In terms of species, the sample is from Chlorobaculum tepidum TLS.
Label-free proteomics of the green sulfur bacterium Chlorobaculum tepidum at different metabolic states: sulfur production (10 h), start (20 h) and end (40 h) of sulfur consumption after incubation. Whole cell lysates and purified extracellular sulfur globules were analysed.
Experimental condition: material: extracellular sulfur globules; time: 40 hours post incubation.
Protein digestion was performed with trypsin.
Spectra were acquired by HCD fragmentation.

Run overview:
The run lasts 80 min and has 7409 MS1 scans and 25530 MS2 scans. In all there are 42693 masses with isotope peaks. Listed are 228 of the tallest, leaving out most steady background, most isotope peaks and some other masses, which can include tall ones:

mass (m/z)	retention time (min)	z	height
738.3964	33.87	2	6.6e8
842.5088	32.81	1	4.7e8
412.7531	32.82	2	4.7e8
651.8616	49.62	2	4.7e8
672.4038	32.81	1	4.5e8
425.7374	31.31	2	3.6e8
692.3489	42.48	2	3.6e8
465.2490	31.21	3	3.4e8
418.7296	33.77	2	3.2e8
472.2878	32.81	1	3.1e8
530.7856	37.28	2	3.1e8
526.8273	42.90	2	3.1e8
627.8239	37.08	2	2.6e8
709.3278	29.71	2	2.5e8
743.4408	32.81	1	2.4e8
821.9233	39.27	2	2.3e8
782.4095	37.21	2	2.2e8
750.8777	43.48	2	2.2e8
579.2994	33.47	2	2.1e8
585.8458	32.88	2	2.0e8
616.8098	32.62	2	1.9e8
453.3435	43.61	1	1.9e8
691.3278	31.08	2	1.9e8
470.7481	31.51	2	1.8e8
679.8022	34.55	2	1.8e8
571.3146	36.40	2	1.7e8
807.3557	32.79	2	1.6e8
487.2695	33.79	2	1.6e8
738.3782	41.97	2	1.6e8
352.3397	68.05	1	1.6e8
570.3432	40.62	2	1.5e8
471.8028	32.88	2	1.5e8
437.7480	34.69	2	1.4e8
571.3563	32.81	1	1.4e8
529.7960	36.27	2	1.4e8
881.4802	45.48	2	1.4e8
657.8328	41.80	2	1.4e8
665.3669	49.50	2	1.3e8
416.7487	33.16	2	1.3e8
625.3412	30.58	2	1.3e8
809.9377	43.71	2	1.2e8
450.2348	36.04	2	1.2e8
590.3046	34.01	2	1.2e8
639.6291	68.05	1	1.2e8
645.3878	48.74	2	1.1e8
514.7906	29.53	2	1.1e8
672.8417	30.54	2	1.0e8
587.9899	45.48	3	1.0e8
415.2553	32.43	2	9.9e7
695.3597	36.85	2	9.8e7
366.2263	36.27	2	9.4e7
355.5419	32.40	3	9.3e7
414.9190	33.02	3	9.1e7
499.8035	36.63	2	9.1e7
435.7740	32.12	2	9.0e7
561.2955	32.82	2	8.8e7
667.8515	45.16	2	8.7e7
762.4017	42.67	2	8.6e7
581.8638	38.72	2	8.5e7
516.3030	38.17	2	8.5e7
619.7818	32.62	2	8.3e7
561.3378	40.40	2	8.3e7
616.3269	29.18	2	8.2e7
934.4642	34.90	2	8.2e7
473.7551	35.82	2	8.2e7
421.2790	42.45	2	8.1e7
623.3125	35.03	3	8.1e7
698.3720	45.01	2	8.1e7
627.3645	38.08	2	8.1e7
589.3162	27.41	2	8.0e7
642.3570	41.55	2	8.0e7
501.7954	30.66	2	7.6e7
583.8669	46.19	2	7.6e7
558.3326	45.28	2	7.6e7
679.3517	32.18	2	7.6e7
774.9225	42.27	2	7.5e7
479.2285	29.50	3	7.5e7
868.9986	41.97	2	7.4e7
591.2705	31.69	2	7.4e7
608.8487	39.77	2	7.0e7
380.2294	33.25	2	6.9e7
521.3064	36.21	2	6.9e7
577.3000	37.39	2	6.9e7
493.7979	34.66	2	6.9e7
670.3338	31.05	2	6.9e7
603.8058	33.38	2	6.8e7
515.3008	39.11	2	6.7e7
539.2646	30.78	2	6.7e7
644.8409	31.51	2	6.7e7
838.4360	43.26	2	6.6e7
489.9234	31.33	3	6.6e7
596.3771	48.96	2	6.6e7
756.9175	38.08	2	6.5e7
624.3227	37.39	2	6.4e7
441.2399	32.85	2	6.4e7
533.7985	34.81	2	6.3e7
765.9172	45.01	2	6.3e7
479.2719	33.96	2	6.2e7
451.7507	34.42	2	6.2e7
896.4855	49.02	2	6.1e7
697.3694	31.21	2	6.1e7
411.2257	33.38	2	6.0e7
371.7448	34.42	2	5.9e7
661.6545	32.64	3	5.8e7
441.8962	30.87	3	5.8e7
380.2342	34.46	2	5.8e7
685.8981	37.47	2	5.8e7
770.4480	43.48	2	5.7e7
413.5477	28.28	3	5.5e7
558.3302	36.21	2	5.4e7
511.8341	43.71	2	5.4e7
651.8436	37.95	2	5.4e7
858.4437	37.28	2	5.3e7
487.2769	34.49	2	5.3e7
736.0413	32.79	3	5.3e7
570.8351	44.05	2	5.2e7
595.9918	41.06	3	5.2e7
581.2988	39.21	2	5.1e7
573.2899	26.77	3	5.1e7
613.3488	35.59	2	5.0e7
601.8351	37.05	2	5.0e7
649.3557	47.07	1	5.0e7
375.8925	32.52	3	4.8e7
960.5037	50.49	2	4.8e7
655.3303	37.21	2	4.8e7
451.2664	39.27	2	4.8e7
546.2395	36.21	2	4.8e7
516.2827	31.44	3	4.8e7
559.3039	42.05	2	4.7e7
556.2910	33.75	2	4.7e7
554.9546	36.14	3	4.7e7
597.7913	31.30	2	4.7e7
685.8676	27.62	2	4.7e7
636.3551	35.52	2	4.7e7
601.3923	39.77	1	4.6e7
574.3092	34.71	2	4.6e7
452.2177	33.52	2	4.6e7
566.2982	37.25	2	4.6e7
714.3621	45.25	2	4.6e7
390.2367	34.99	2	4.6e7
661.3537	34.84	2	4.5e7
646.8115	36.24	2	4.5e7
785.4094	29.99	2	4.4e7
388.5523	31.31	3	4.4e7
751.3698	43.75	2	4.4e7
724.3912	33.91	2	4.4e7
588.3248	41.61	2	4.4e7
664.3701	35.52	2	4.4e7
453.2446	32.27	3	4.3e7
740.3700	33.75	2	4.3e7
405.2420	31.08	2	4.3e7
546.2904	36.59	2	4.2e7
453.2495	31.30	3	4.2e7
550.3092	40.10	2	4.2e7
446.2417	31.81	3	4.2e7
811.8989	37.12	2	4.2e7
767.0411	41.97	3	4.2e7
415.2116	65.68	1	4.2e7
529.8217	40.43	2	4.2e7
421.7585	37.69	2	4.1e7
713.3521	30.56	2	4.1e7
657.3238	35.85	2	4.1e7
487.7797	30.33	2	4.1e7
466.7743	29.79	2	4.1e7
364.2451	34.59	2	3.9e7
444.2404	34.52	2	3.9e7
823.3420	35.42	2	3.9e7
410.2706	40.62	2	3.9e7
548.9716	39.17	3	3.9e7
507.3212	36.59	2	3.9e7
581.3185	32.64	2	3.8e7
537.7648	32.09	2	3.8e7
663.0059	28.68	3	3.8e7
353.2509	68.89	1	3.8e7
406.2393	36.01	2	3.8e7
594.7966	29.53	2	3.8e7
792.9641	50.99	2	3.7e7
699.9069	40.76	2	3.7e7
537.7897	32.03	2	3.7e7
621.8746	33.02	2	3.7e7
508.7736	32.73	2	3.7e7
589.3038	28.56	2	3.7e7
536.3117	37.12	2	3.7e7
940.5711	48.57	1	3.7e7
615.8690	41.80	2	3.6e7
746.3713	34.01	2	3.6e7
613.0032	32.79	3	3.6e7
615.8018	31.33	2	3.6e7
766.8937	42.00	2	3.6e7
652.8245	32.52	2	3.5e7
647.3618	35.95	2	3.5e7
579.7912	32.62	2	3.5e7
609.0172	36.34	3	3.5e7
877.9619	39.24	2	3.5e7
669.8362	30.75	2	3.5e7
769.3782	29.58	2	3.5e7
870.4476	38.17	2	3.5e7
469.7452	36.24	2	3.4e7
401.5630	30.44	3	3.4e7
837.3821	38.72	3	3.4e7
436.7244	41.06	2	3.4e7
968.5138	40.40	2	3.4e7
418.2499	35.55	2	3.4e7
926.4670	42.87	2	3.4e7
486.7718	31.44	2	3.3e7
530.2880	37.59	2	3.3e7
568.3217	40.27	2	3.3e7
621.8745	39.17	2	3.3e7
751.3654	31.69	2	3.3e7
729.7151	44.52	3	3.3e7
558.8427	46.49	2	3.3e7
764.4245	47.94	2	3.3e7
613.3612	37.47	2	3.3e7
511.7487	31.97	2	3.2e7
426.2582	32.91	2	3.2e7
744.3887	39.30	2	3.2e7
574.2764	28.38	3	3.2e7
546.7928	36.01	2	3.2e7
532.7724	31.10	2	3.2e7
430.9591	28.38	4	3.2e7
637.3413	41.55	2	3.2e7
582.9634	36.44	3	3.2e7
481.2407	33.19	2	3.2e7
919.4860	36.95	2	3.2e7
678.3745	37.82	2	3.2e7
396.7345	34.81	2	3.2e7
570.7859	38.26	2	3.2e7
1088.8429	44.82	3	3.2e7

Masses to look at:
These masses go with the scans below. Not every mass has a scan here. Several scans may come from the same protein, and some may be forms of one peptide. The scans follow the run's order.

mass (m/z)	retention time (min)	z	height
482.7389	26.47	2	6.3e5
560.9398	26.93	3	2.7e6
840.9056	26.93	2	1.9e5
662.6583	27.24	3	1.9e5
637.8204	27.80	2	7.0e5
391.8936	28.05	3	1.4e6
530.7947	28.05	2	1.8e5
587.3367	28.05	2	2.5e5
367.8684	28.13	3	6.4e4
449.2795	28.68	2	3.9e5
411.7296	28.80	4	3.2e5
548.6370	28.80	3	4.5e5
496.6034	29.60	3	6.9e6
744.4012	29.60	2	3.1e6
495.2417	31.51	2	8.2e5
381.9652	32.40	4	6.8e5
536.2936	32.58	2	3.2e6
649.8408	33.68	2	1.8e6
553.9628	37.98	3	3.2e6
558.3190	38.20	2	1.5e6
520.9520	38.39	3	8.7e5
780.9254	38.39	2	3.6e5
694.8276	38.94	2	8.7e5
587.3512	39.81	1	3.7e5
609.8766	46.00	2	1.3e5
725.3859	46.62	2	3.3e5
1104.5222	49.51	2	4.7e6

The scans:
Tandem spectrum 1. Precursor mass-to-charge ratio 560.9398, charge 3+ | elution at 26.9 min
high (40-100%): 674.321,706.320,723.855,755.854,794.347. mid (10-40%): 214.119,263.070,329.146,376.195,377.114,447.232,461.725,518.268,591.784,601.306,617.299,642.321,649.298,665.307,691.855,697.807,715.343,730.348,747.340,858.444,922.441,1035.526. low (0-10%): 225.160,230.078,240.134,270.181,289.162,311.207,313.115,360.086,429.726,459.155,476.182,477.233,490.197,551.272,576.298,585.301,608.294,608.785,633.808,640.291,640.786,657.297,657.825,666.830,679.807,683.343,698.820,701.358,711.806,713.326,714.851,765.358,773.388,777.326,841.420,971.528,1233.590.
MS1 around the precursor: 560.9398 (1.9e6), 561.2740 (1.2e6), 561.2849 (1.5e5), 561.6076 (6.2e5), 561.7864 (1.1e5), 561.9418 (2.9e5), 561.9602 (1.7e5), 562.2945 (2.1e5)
Peptide: AVVNDM(ox)IKEM(ox)AASRN [almost certain]
From: ATP synthase subunit b (atpF, Q8KGE9)
Matched peaks:
| m/z | ion |
|---|---|
| 214.119 | internal VN |
| 230.078 | internal ND |
| 263.070 | internal DM(ox) |
| 270.181 | b3 |
| 289.162 | y2 |
| 329.146 | internal VND |
| 376.195 | y3 |
| 377.114 | internal NDM(ox) |
| 429.726 | y8-CH4SO^2 |
| 447.232 | y4 |
| 461.725 | y8^2 |
| 476.182 | internal VNDM(ox) |
| 490.197 | internal NDM(ox)I |
| 518.268 | y5 |
| 591.784 | y10^2 |
| 601.306 | y6-CH4SO |
| 608.785 | b11-H2O^2 |
| 617.299 | y11-CH4SO^2 |
| 640.291 | y11-H2O^2 |
| 640.786 | y11-NH3^2 |
| 649.298 | y11^2 |
| 665.307 | y6 |
| 674.321 | y12-CH4SO^2 |
| 697.807 | y12-NH3^2 |
| 706.320 | y12^2 |
| 723.855 | y13-CH4SO^2 |
| 730.348 | y7-CH4SO |
| 747.340 | y13-NH3^2 |
| 755.854 | y13^2 |
| 777.326 | y7-NH3 |
| 794.347 | y7 |
| 858.444 | y8-CH4SO |
| 922.441 | y8 |
| 971.528 | y9-CH4SO |
| 1035.526 | y9 |
| 1233.590 | y11-CH4SO |

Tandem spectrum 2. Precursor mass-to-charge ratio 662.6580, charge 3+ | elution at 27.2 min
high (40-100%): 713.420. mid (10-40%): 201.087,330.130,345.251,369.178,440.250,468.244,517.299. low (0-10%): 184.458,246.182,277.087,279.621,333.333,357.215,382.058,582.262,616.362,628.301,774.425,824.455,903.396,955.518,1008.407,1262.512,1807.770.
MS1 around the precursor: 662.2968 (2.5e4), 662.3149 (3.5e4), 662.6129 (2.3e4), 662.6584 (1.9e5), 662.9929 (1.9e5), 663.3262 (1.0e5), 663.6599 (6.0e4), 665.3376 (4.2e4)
Peptide: AEEM(ox)KSPNQNQPVGDVVK [almost certain]
From: Uncharacterized protein (CT0310, Q8KFL6)
Matched peaks:
| m/z | ion |
|---|---|
| 201.087 | b2 |
| 246.182 | y2 |
| 277.087 | internal EM(ox) |
| 330.130 | b3 |
| 345.251 | y3 |
| 357.215 | y7^2 |
| 369.178 | internal PVGD |
| 468.244 | internal PVGDV |
| 517.299 | y5 |
| 582.262 | internal PNQNQ |
| 616.362 | y6 |
| 713.420 | y7 |
| 824.455 | y8-NH3 |
| 903.396 | b8 |
| 955.518 | y9 |

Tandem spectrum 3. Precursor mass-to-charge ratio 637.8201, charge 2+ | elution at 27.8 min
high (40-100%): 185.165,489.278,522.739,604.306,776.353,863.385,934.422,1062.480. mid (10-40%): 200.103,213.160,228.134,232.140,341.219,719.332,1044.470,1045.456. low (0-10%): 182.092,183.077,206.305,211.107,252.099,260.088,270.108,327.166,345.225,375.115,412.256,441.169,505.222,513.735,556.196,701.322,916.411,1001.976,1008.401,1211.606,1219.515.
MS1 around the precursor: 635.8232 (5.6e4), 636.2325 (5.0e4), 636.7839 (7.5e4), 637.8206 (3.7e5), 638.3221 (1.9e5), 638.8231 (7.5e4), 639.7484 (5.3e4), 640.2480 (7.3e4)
Peptide: LVQASGDDGSLGR [almost certain]
From: L,D-TPase catalytic domain-containing protein (CT1862, Q8KBC7)
Matched peaks:
| m/z | ion |
|---|---|
| 185.165 | a2 |
| 200.103 | internal QA |
| 213.160 | b2 |
| 228.134 | internal VQ |
| 232.140 | y2 |
| 260.088 | internal SGD |
| 341.219 | b3 |
| 345.225 | y3 |
| 375.115 | internal SGDD |
| 412.256 | b4 |
| 489.278 | y5 |
| 522.739 | y11-H2O^2 |
| 604.306 | y6 |
| 701.322 | y7-H2O |
| 719.332 | y7 |
| 776.353 | y8 |
| 863.385 | y9 |
| 916.411 | y10-H2O |
| 934.422 | y10 |
| 1044.470 | y11-H2O |
| 1045.456 | y11-NH3 |
| 1062.480 | y11 |

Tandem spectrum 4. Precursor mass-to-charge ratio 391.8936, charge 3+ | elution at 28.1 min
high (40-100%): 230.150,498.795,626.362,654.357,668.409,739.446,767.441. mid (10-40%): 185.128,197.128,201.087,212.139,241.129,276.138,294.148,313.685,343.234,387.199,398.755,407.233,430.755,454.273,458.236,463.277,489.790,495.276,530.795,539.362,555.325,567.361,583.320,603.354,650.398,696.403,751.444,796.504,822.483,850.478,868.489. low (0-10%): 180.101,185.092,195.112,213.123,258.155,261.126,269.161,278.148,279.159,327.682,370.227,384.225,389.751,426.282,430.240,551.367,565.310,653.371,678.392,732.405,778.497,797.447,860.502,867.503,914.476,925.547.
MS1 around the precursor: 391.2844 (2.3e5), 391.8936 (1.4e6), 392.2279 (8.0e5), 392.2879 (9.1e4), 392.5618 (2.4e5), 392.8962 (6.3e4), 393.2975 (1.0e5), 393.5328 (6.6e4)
Peptide: IAETRPVLM(ox)K [almost certain]
From: Regulator of microtubule dynamics protein 1 (CT1189, Q8KD65)
Matched peaks:
| m/z | ion |
|---|---|
| 185.128 | b2 |
| 230.150 | y2-CH4SO |
| 276.138 | y2-H2O |
| 294.148 | y2 |
| 343.234 | y3-CH4SO |
| 384.225 | b7^2 |
| 398.755 | y7-CH4SO^2 |
| 407.233 | y3 |
| 430.755 | y7^2 |
| 463.277 | y8-CH4SO^2 |
| 495.276 | y8^2 |
| 498.795 | y9-CH4SO^2 |
| 530.795 | y9^2 |
| 603.354 | y5 |
| 739.446 | a7 |
| 767.441 | b7 |
| 796.504 | y7-CH4SO |
| 860.502 | y7 |
| 925.547 | y8-CH4SO |

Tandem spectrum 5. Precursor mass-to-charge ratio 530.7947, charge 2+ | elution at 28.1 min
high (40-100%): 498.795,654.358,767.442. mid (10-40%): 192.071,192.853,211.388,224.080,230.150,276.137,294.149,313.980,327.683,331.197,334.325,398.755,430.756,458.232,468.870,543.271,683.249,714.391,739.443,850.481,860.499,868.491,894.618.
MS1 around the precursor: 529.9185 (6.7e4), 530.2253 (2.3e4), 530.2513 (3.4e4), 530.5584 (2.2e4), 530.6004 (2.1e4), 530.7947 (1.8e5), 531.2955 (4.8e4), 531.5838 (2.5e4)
Relative to scan 4, the neutral mass is about 113.08 Da lighter. The two peak together, so the shorter may have broken off the longer in the ion source. Shared peaks include that scan's y2, y7 and y7^2. Moved by the same mass, divided by the ion's charge: that scan's b7 to 654.358 (b6 here), b7^2 to 327.683 (b6^2 here).
Peptide: AETRPVLM(ox)K [almost certain]
From: Regulator of microtubule dynamics protein 1 (CT1189, Q8KD65)
Matched peaks:
| m/z | ion |
|---|---|
| 230.150 | y2-CH4SO |
| 276.137 | y2-H2O |
| 294.149 | y2 |
| 327.683 | b6^2 |
| 398.755 | y7-CH4SO^2 |
| 430.756 | y7^2 |
| 458.232 | b4 |
| 498.795 | precursor-CH4SO^2 |
| 654.358 | b6 |
| 739.443 | a7 |
| 767.442 | b7 |
| 850.481 | b8-CH4SO |
| 860.499 | y7 |

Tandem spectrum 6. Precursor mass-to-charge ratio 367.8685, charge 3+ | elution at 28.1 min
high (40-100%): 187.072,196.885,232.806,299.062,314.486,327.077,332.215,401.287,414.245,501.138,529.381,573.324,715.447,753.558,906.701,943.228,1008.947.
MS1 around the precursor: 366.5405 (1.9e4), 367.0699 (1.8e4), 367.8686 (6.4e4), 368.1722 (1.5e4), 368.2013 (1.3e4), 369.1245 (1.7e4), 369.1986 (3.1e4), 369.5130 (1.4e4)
Peptide: ADAEADKIIR [highly likely]
From: ATP synthase subunit b (atpF, Q8KGE9)
Matched peaks:
| m/z | ion |
|---|---|
| 187.072 | b2 |
| 401.287 | y3 |
| 529.381 | y4 |
| 715.447 | y6 |

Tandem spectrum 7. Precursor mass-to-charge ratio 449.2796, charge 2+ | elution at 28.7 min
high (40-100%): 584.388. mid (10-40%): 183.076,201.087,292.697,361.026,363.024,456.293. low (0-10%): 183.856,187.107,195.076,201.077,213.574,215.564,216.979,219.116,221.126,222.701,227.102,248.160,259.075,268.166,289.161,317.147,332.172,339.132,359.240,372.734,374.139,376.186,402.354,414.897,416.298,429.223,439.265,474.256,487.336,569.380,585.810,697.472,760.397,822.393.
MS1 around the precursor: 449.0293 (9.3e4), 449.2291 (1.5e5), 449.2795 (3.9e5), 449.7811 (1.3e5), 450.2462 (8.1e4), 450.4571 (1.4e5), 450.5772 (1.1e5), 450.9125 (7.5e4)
Peptide: EAIPAIRK [almost certain]
From: L,D-TPase catalytic domain-containing protein (CT1862, Q8KBC7)
Matched peaks:
| m/z | ion |
|---|---|
| 183.076 | b2-H2O |
| 201.087 | b2 |
| 292.697 | y5^2 |
| 416.298 | y3 |
| 487.336 | y4 |
| 584.388 | y5 |
| 697.472 | y6 |

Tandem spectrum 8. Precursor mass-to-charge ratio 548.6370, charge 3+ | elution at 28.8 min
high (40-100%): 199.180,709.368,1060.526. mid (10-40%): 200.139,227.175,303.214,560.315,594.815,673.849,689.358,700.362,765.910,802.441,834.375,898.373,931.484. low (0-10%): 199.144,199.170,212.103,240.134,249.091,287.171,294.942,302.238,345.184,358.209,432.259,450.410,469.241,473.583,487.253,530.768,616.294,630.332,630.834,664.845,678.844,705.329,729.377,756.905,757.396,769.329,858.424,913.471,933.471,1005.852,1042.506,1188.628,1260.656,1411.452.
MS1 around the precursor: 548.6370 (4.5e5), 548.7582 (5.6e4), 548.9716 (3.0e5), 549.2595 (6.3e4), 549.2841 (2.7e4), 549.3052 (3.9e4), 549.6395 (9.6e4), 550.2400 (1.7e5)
Peptide: IIASAKEEIEQEKR [almost certain]
From: ATP synthase subunit b (atpF, Q8KGE9)
Matched peaks:
| m/z | ion |
|---|---|
| 199.180 | a2 |
| 200.139 | internal AK |
| 227.175 | b2 |
| 287.171 | internal SAK |
| 303.214 | y2 |
| 345.184 | y5^2 |
| 358.209 | internal ASAK |
| 432.259 | y3 |
| 530.768 | y8^2 |
| 560.315 | y4 |
| 594.815 | y9^2 |
| 630.332 | y10^2 |
| 664.845 | y11-H2O^2 |
| 673.849 | y11^2 |
| 689.358 | y5 |
| 700.362 | y12-H2O^2 |
| 709.368 | y12^2 |
| 756.905 | y13-H2O^2 |
| 757.396 | y13-NH3^2 |
| 765.910 | y13^2 |
| 802.441 | y6 |
| 913.471 | y7-H2O |
| 931.484 | y7 |
| 1060.526 | y8 |
| 1188.628 | y9 |

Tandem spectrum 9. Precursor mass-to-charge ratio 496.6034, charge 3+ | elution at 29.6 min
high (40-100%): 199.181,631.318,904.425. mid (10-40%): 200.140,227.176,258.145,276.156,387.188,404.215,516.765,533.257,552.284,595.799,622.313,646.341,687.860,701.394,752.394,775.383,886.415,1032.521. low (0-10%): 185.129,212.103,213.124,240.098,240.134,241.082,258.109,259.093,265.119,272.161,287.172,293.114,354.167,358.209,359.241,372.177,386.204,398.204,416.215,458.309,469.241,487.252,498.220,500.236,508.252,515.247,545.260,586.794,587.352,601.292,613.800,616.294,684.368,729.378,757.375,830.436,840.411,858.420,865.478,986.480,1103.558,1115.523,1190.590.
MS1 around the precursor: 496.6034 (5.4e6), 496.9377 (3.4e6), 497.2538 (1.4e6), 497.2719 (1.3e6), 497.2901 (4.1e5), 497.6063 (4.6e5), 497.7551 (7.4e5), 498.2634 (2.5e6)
Against scan 8, the neutral mass is about 156.10 Da lighter. Shared peaks include that scan's b2. Moved by the same mass: that scan's y3 to 276.156 (y2 here), y4 to 404.215 (y3 here), y5 to 533.257 (y4 here), y6 to 646.341 (y5 here), y7 to 775.383 (y6 here).
Peptide: IIASAKEEIEQEK [almost certain]
From: ATP synthase subunit b (atpF, Q8KGE9)
Matched peaks:
| m/z | ion |
|---|---|
| 185.129 | internal IA |
| 199.181 | a2 |
| 200.140 | internal AK |
| 227.176 | b2 |
| 240.098 | internal EQ-H2O |
| 241.082 | internal EE-H2O |
| 258.109 | internal EQ |
| 258.145 | y2-H2O |
| 259.093 | internal EE |
| 272.161 | internal IAS |
| 276.156 | y2 |
| 287.172 | internal SAK |
| 354.167 | internal EEI-H2O |
| 358.209 | internal ASAK |
| 372.177 | internal EEI |
| 386.204 | y3-H2O |
| 387.188 | y3-NH3 |
| 404.215 | y3 |
| 416.215 | internal SAKE |
| 500.236 | internal EIEQ |
| 508.252 | y8-NH3^2 |
| 515.247 | y4-H2O |
| 516.765 | y8^2 |
| 533.257 | y4 |
| 552.284 | y9^2 |
| 586.794 | y10-H2O^2 |
| 595.799 | y10^2 |
| 622.313 | y11-H2O^2 |
| 631.318 | y11^2 |
| 646.341 | y5 |
| 687.860 | y12^2 |
| 757.375 | y6-H2O |
| 775.383 | y6 |
| 886.415 | y7-H2O |
| 904.425 | y7 |
| 1032.521 | y8 |
| 1103.558 | y9 |
| 1190.590 | y10 |

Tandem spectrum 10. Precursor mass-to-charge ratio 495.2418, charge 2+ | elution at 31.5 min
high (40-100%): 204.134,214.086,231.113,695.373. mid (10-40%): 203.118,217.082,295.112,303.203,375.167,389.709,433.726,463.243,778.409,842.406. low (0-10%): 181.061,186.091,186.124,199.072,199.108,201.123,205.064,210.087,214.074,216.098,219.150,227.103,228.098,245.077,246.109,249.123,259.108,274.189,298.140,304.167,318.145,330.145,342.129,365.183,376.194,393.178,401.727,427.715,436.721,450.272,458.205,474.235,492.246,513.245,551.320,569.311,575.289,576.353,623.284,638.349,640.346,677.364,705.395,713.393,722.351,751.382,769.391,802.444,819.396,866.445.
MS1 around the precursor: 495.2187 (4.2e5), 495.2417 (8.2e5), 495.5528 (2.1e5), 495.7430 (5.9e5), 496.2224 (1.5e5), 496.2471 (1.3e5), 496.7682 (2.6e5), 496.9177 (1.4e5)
Peptide: FM(ox)GSTFVGK [almost certain]
From: Regulator of microtubule dynamics protein 1 (CT1189, Q8KD65)
Matched peaks:
| m/z | ion |
|---|---|
| 186.124 | y2-H2O |
| 204.134 | y2 |
| 228.098 | internal GST-H2O |
| 231.113 | b2-CH4SO |
| 246.109 | internal GST |
| 295.112 | b2 |
| 303.203 | y3 |
| 304.167 | internal FVG |
| 375.167 | b4-CH4SO |
| 393.178 | internal GSTF |
| 450.272 | y4 |
| 463.243 | precursor-CH4SO^2 |
| 551.320 | y5 |
| 623.284 | b6-CH4SO |
| 638.349 | y6 |
| 677.364 | y7-H2O |
| 695.373 | y7 |
| 722.351 | b7-CH4SO |
| 778.409 | y8-CH4SO |
| 842.406 | y8 |

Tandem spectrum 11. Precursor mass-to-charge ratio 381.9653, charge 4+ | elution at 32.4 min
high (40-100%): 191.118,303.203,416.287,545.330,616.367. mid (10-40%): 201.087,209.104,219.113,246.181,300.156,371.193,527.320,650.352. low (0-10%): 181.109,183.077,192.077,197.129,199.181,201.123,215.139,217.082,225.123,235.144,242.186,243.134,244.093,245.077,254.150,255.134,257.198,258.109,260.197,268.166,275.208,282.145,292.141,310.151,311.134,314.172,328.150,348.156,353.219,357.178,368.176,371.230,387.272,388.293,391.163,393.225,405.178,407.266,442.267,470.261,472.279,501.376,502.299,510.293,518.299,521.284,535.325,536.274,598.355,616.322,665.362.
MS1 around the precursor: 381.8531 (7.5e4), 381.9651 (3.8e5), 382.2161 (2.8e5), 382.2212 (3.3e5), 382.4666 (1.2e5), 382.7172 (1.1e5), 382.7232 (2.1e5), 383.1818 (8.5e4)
Peptide: AHTAKDEAEAILKK [highly likely]
From: ATP synthase subunit b (atpF, Q8KGE9)
Matched peaks:
| m/z | ion |
|---|---|
| 181.109 | a2 |
| 209.104 | b2 |
| 257.198 | y2-H2O |
| 275.208 | y2 |
| 292.141 | b3-H2O |
| 310.151 | b3 |
| 368.176 | b7-H2O^2 |
| 388.293 | y3 |
| 442.267 | y8-H2O^2 |
| 501.376 | y4 |

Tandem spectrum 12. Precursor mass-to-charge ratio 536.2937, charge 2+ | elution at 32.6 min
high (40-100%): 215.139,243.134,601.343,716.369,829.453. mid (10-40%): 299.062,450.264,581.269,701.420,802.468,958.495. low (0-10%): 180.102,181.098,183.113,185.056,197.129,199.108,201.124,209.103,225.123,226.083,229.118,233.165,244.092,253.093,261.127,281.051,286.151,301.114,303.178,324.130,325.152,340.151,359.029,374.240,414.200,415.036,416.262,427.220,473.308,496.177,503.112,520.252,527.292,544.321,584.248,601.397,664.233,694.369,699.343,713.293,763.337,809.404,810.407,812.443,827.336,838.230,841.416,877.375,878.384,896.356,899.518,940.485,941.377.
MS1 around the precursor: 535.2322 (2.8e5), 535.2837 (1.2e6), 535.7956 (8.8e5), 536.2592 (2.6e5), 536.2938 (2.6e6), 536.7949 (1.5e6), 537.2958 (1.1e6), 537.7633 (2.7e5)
Peptide: IEIDGQLQR [almost certain]
From: L,D-TPase catalytic domain-containing protein (CT1862, Q8KBC7)
Matched peaks:
| m/z | ion |
|---|---|
| 201.124 | internal ID-CO |
| 215.139 | a2 |
| 225.123 | b2-H2O |
| 229.118 | internal ID |
| 243.134 | b2 |
| 286.151 | y2-NH3 |
| 301.114 | internal DGQ |
| 303.178 | y2 |
| 414.200 | internal IDGQ |
| 416.262 | y3 |
| 527.292 | precursor-H2O^2 |
| 544.321 | y4 |
| 601.343 | y5 |
| 699.343 | y6-NH3 |
| 716.369 | y6 |
| 829.453 | y7 |
| 940.485 | y8-H2O |
| 958.495 | y8 |

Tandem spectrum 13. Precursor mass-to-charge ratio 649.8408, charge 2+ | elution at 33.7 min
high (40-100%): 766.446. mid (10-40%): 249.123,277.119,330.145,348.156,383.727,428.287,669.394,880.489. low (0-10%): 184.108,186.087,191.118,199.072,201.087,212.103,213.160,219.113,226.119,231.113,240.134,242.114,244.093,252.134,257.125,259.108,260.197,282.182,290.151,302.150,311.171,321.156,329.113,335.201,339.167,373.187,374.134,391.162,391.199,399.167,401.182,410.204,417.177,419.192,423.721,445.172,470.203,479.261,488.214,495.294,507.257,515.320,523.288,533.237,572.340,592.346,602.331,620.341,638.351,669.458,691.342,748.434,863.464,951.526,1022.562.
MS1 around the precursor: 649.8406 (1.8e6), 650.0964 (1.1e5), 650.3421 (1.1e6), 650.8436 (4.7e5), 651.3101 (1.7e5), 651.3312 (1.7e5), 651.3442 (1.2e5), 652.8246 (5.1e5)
Peptide: EFAANPPGSPALK [almost certain]
From: L,D-TPase catalytic domain-containing protein (CT1862, Q8KBC7)
Matched peaks:
| m/z | ion |
|---|---|
| 184.108 | internal NP-CO |
| 186.087 | internal AN |
| 191.118 | internal FA-CO |
| 212.103 | internal NP |
| 219.113 | internal FA |
| 242.114 | internal PGS |
| 249.123 | a2 |
| 252.134 | internal PPG |
| 257.125 | internal AAN |
| 259.108 | b2-H2O |
| 260.197 | y2 |
| 277.119 | b2 |
| 282.182 | internal PAL |
| 290.151 | internal FAA |
| 330.145 | b3-H2O |
| 335.201 | y7^2 |
| 339.167 | internal PPGS |
| 348.156 | b3 |
| 383.727 | y8^2 |
| 391.199 | a4 |
| 401.182 | b4-H2O |
| 410.204 | internal PGSPA |
| 419.192 | b4 |
| 428.287 | y4 |
| 507.257 | internal PPGSPA |
| 515.320 | y5 |
| 523.288 | internal PGSPAL |
| 533.237 | b5 |
| 572.340 | y6 |
| 669.394 | y7 |
| 748.434 | y8-H2O |
| 766.446 | y8 |
| 863.464 | y9-NH3 |
| 880.489 | y9 |
| 951.526 | y10 |
| 1022.562 | y11 |

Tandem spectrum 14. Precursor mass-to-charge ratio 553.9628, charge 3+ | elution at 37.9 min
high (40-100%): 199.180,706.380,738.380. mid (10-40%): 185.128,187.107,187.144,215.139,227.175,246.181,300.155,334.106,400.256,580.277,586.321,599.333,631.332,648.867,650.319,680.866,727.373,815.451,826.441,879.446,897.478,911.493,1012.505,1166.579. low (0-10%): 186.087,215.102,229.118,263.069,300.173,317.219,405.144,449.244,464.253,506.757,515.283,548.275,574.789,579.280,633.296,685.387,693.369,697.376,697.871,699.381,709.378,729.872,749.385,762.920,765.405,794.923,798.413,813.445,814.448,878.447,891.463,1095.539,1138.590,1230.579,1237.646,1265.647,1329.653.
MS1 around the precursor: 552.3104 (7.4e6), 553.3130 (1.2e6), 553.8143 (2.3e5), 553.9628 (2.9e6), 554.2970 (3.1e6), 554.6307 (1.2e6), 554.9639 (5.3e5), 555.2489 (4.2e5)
Peptide: ALDVLRNEVADM(ox)AVK [almost certain]
From: ATP synthase subunit b (atpF, Q8KGE9)
Matched peaks:
| m/z | ion |
|---|---|
| 185.128 | b2 |
| 246.181 | y2 |
| 300.155 | b3 |
| 317.219 | y3 |
| 334.106 | internal ADM(ox) |
| 400.256 | y4-CH4SO |
| 405.144 | internal ADM(ox)A |
| 464.253 | y4 |
| 515.283 | y5-CH4SO |
| 574.789 | y10^2 |
| 579.280 | y5 |
| 586.321 | y6-CH4SO |
| 599.333 | y11-CH4SO^2 |
| 631.332 | y11^2 |
| 633.296 | y6-NH3 |
| 648.867 | y12-CH4SO^2 |
| 650.319 | y6 |
| 680.866 | y12^2 |
| 685.387 | y7-CH4SO |
| 706.380 | y13-CH4SO^2 |
| 729.872 | y13-NH3^2 |
| 738.380 | y13^2 |
| 749.385 | y7 |
| 762.920 | y14-CH4SO^2 |
| 794.923 | y14^2 |
| 911.493 | b8 |

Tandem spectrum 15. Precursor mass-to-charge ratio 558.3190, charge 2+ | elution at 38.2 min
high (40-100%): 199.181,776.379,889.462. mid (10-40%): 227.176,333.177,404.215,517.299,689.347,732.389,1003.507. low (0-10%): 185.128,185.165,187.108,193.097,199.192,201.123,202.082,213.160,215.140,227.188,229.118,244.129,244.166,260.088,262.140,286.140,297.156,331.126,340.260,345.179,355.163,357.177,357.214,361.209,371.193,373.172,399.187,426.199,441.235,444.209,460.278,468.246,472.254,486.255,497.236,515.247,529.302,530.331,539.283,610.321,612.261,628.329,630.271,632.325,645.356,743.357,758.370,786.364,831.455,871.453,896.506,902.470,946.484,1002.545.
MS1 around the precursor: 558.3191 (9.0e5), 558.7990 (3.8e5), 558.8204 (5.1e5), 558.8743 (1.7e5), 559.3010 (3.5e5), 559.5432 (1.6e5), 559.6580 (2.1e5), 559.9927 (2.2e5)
Peptide: LILSGDLAADK [almost certain]
From: L,D-TPase catalytic domain-containing protein (CT1862, Q8KBC7)
Matched peaks:
| m/z | ion |
|---|---|
| 185.128 | internal LA |
| 199.181 | a2 |
| 201.123 | internal LS |
| 227.176 | b2 |
| 229.118 | internal DL |
| 244.129 | y2-H2O |
| 260.088 | internal SGD |
| 262.140 | y2 |
| 286.140 | internal GDL |
| 333.177 | y3 |
| 340.260 | b3 |
| 345.179 | y7^2 |
| 357.177 | internal GDLA |
| 371.193 | internal DLAA |
| 373.172 | internal LSGD |
| 404.215 | y4 |
| 517.299 | y5 |
| 632.325 | y6 |
| 689.347 | y7 |
| 758.370 | y8-H2O |
| 776.379 | y8 |
| 871.453 | y9-H2O |
| 889.462 | y9 |
| 1002.545 | y10 |

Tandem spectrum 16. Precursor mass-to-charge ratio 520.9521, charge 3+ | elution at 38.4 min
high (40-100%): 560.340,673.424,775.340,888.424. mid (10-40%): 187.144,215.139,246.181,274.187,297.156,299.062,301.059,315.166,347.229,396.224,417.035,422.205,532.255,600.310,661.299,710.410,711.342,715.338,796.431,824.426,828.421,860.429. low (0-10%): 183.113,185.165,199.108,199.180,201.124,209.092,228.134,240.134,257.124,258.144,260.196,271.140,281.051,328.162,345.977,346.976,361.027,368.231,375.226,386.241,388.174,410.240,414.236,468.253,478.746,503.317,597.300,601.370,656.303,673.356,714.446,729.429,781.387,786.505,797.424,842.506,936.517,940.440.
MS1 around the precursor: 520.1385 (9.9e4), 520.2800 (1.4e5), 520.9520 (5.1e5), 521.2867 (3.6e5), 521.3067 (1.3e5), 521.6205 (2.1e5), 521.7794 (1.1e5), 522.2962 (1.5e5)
Peptide: M(ox)RLDENLIGGVTVK [almost certain]
From: ATP synthase subunit delta (atpH, Q8KGF0)
Matched peaks:
| m/z | ion |
|---|---|
| 183.113 | internal VT-H2O |
| 201.124 | internal VT |
| 215.139 | y4-NH3^2 |
| 228.134 | internal NL |
| 240.134 | internal GVT-H2O |
| 246.181 | y2 |
| 258.144 | internal GVT |
| 315.166 | internal GGVT |
| 347.229 | y3 |
| 388.174 | b6^2 |
| 503.317 | y5 |
| 532.255 | b4 |
| 560.340 | y6 |
| 597.300 | b5-CH4SO |
| 661.299 | b5 |
| 673.424 | y7 |
| 711.342 | b6-CH4SO |
| 775.340 | b6 |
| 786.505 | y8 |
| 824.426 | b7-CH4SO |
| 860.429 | a7 |
| 888.424 | b7 |

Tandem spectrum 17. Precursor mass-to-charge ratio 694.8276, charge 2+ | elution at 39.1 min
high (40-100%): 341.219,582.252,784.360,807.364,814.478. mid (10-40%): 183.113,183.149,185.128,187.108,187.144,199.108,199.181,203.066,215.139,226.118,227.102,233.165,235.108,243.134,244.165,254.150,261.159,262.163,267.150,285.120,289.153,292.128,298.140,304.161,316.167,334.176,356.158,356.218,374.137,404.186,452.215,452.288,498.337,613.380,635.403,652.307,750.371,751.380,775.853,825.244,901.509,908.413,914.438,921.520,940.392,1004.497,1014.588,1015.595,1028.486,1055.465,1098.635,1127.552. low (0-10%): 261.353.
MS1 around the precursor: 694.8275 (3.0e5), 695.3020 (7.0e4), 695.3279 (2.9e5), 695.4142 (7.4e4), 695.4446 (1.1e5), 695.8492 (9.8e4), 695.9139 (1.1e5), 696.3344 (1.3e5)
Peptide: VSFFTPQPEAHE [almost certain]
From: Methylase, putative (CT0964, Q8KDT0)
Matched peaks:
| m/z | ion |
|---|---|
| 187.108 | b2 |
| 285.120 | y2 |
| 298.140 | internal PEA |
| 316.167 | b3-H2O |
| 334.176 | b3 |
| 356.158 | y3 |
| 404.186 | y7^2 |
| 452.215 | internal PQPE |
| 582.252 | y5 |
| 807.364 | y7 |
| 908.413 | y8 |

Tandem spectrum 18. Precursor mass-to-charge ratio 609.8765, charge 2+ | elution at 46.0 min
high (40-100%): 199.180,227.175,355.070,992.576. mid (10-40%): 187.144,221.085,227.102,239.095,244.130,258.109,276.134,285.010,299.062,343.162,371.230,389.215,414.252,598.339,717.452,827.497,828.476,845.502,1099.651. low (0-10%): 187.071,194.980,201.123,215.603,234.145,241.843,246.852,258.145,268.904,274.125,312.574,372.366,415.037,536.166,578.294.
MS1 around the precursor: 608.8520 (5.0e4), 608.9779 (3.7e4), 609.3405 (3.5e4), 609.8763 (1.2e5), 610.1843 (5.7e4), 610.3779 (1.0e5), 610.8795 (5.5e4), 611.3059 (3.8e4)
Peptide: IIFQSGLLLSK [highly likely]
From: Acyl-[acyl-carrier-protein]--UDP-N-acetylglucosamine O-acyltransferase (lpxA, Q8KAZ0)
Matched peaks:
| m/z | ion |
|---|---|
| 199.180 | a2 |
| 227.175 | b2 |
| 234.145 | y2 |
| 258.145 | internal SGL |
| 371.230 | internal SGLL |
| 389.215 | internal IFQ |
| 414.252 | y8-H2O^2 |
| 717.452 | y7 |
| 827.497 | y8-H2O |
| 828.476 | y8-NH3 |
| 845.502 | y8 |
| 992.576 | y9 |

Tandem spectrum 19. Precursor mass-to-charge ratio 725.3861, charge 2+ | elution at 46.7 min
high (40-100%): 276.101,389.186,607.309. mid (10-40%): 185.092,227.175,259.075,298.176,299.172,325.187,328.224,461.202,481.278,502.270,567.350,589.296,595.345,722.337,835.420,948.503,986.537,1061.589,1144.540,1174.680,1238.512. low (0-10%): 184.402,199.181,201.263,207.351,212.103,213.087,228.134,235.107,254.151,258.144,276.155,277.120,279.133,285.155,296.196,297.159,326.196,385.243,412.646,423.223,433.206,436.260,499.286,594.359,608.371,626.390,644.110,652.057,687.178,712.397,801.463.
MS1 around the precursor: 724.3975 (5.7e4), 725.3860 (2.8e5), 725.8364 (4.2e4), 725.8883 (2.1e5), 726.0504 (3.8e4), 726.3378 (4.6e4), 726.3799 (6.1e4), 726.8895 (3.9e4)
Peptide: M(ox)QLLLLDPSFEK [almost certain]
From: Uncharacterized protein (CT1314, Q8KCU6)
Matched peaks:
| m/z | ion |
|---|---|
| 185.092 | internal PS |
| 199.181 | internal LL-CO |
| 212.103 | b2-CH4SO |
| 213.087 | internal DP |
| 227.175 | internal LL |
| 235.107 | internal SF |
| 258.144 | y2-H2O |
| 259.075 | b2-NH3 |
| 276.101 | b2 |
| 276.155 | y2 |
| 277.120 | internal FE |
| 325.187 | b3-CH4SO |
| 389.186 | b3 |
| 423.223 | y3 |
| 461.202 | internal PSFE |
| 502.270 | b4 |
| 589.296 | y5-H2O |
| 607.309 | y5 |
| 722.337 | y6 |
| 835.420 | y7 |
| 948.503 | y8 |
| 1061.589 | y9 |
| 1174.680 | y10 |

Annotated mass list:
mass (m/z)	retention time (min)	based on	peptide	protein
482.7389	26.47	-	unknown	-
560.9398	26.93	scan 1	AVVNDM(ox)IKEM(ox)AASRN	atpF
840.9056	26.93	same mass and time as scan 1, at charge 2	AVVNDM(ox)IKEM(ox)AASRN	atpF
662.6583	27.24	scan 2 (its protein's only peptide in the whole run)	AEEM(ox)KSPNQNQPVGDVVK	Uncharacterized protein (Q8KFL6) (rests on one peptide)
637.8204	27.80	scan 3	LVQASGDDGSLGR	L,D-TPase catalytic domain-containing protein (Q8KBC7)
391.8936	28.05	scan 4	IAETRPVLM(ox)K	Regulator of microtubule dynamics protein 1 (Q8KD65)
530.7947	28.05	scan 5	AETRPVLM(ox)K	Regulator of microtubule dynamics protein 1 (Q8KD65)
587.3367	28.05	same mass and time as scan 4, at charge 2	IAETRPVLM(ox)K	Regulator of microtubule dynamics protein 1 (Q8KD65)
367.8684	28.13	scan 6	ADAEADKIIR	atpF
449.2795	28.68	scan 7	EAIPAIRK	L,D-TPase catalytic domain-containing protein (Q8KBC7)
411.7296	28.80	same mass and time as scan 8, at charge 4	IIASAKEEIEQEKR	atpF
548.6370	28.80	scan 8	IIASAKEEIEQEKR	atpF
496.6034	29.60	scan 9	IIASAKEEIEQEK	atpF
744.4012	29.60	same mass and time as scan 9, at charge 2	IIASAKEEIEQEK	atpF
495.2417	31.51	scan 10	FM(ox)GSTFVGK	Regulator of microtubule dynamics protein 1 (Q8KD65)
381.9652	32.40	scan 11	AHTAKDEAEAILKK	atpF
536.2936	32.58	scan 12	IEIDGQLQR	L,D-TPase catalytic domain-containing protein (Q8KBC7)
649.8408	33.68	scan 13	EFAANPPGSPALK	L,D-TPase catalytic domain-containing protein (Q8KBC7)
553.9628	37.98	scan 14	ALDVLRNEVADM(ox)AVK	atpF
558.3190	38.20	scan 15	LILSGDLAADK	L,D-TPase catalytic domain-containing protein (Q8KBC7)
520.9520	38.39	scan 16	M(ox)RLDENLIGGVTVK	atpH
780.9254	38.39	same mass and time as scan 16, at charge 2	M(ox)RLDENLIGGVTVK	atpH
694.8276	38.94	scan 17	VSFFTPQPEAHE	Methylase, putative (Q8KDT0)
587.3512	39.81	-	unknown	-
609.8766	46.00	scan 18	IIFQSGLLLSK	lpxA
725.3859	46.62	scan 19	M(ox)QLLLLDPSFEK	Uncharacterized protein (Q8KCU6)
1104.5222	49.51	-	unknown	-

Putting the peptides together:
- Scans 1, 6, 8, 9, 11 and 14: 6 peptides of ATP synthase subunit b (atpF, Q8KGE9). These scans cover residues 61-74, 82-91, 115-128, 130-144 and 161-175 of its 175 residues.
- Scans 3, 7, 12, 13 and 15: 5 peptides of L,D-TPase catalytic domain-containing protein (CT1862, Q8KBC7). These scans cover residues 63-71, 115-127, 242-252, 392-399 and 436-448 of its 571 residues.
- Scans 4, 5 and 10: 3 peptides of Regulator of microtubule dynamics protein 1 (CT1189, Q8KD65). These scans cover residues 193-201 and 250-259 of its 282 residues.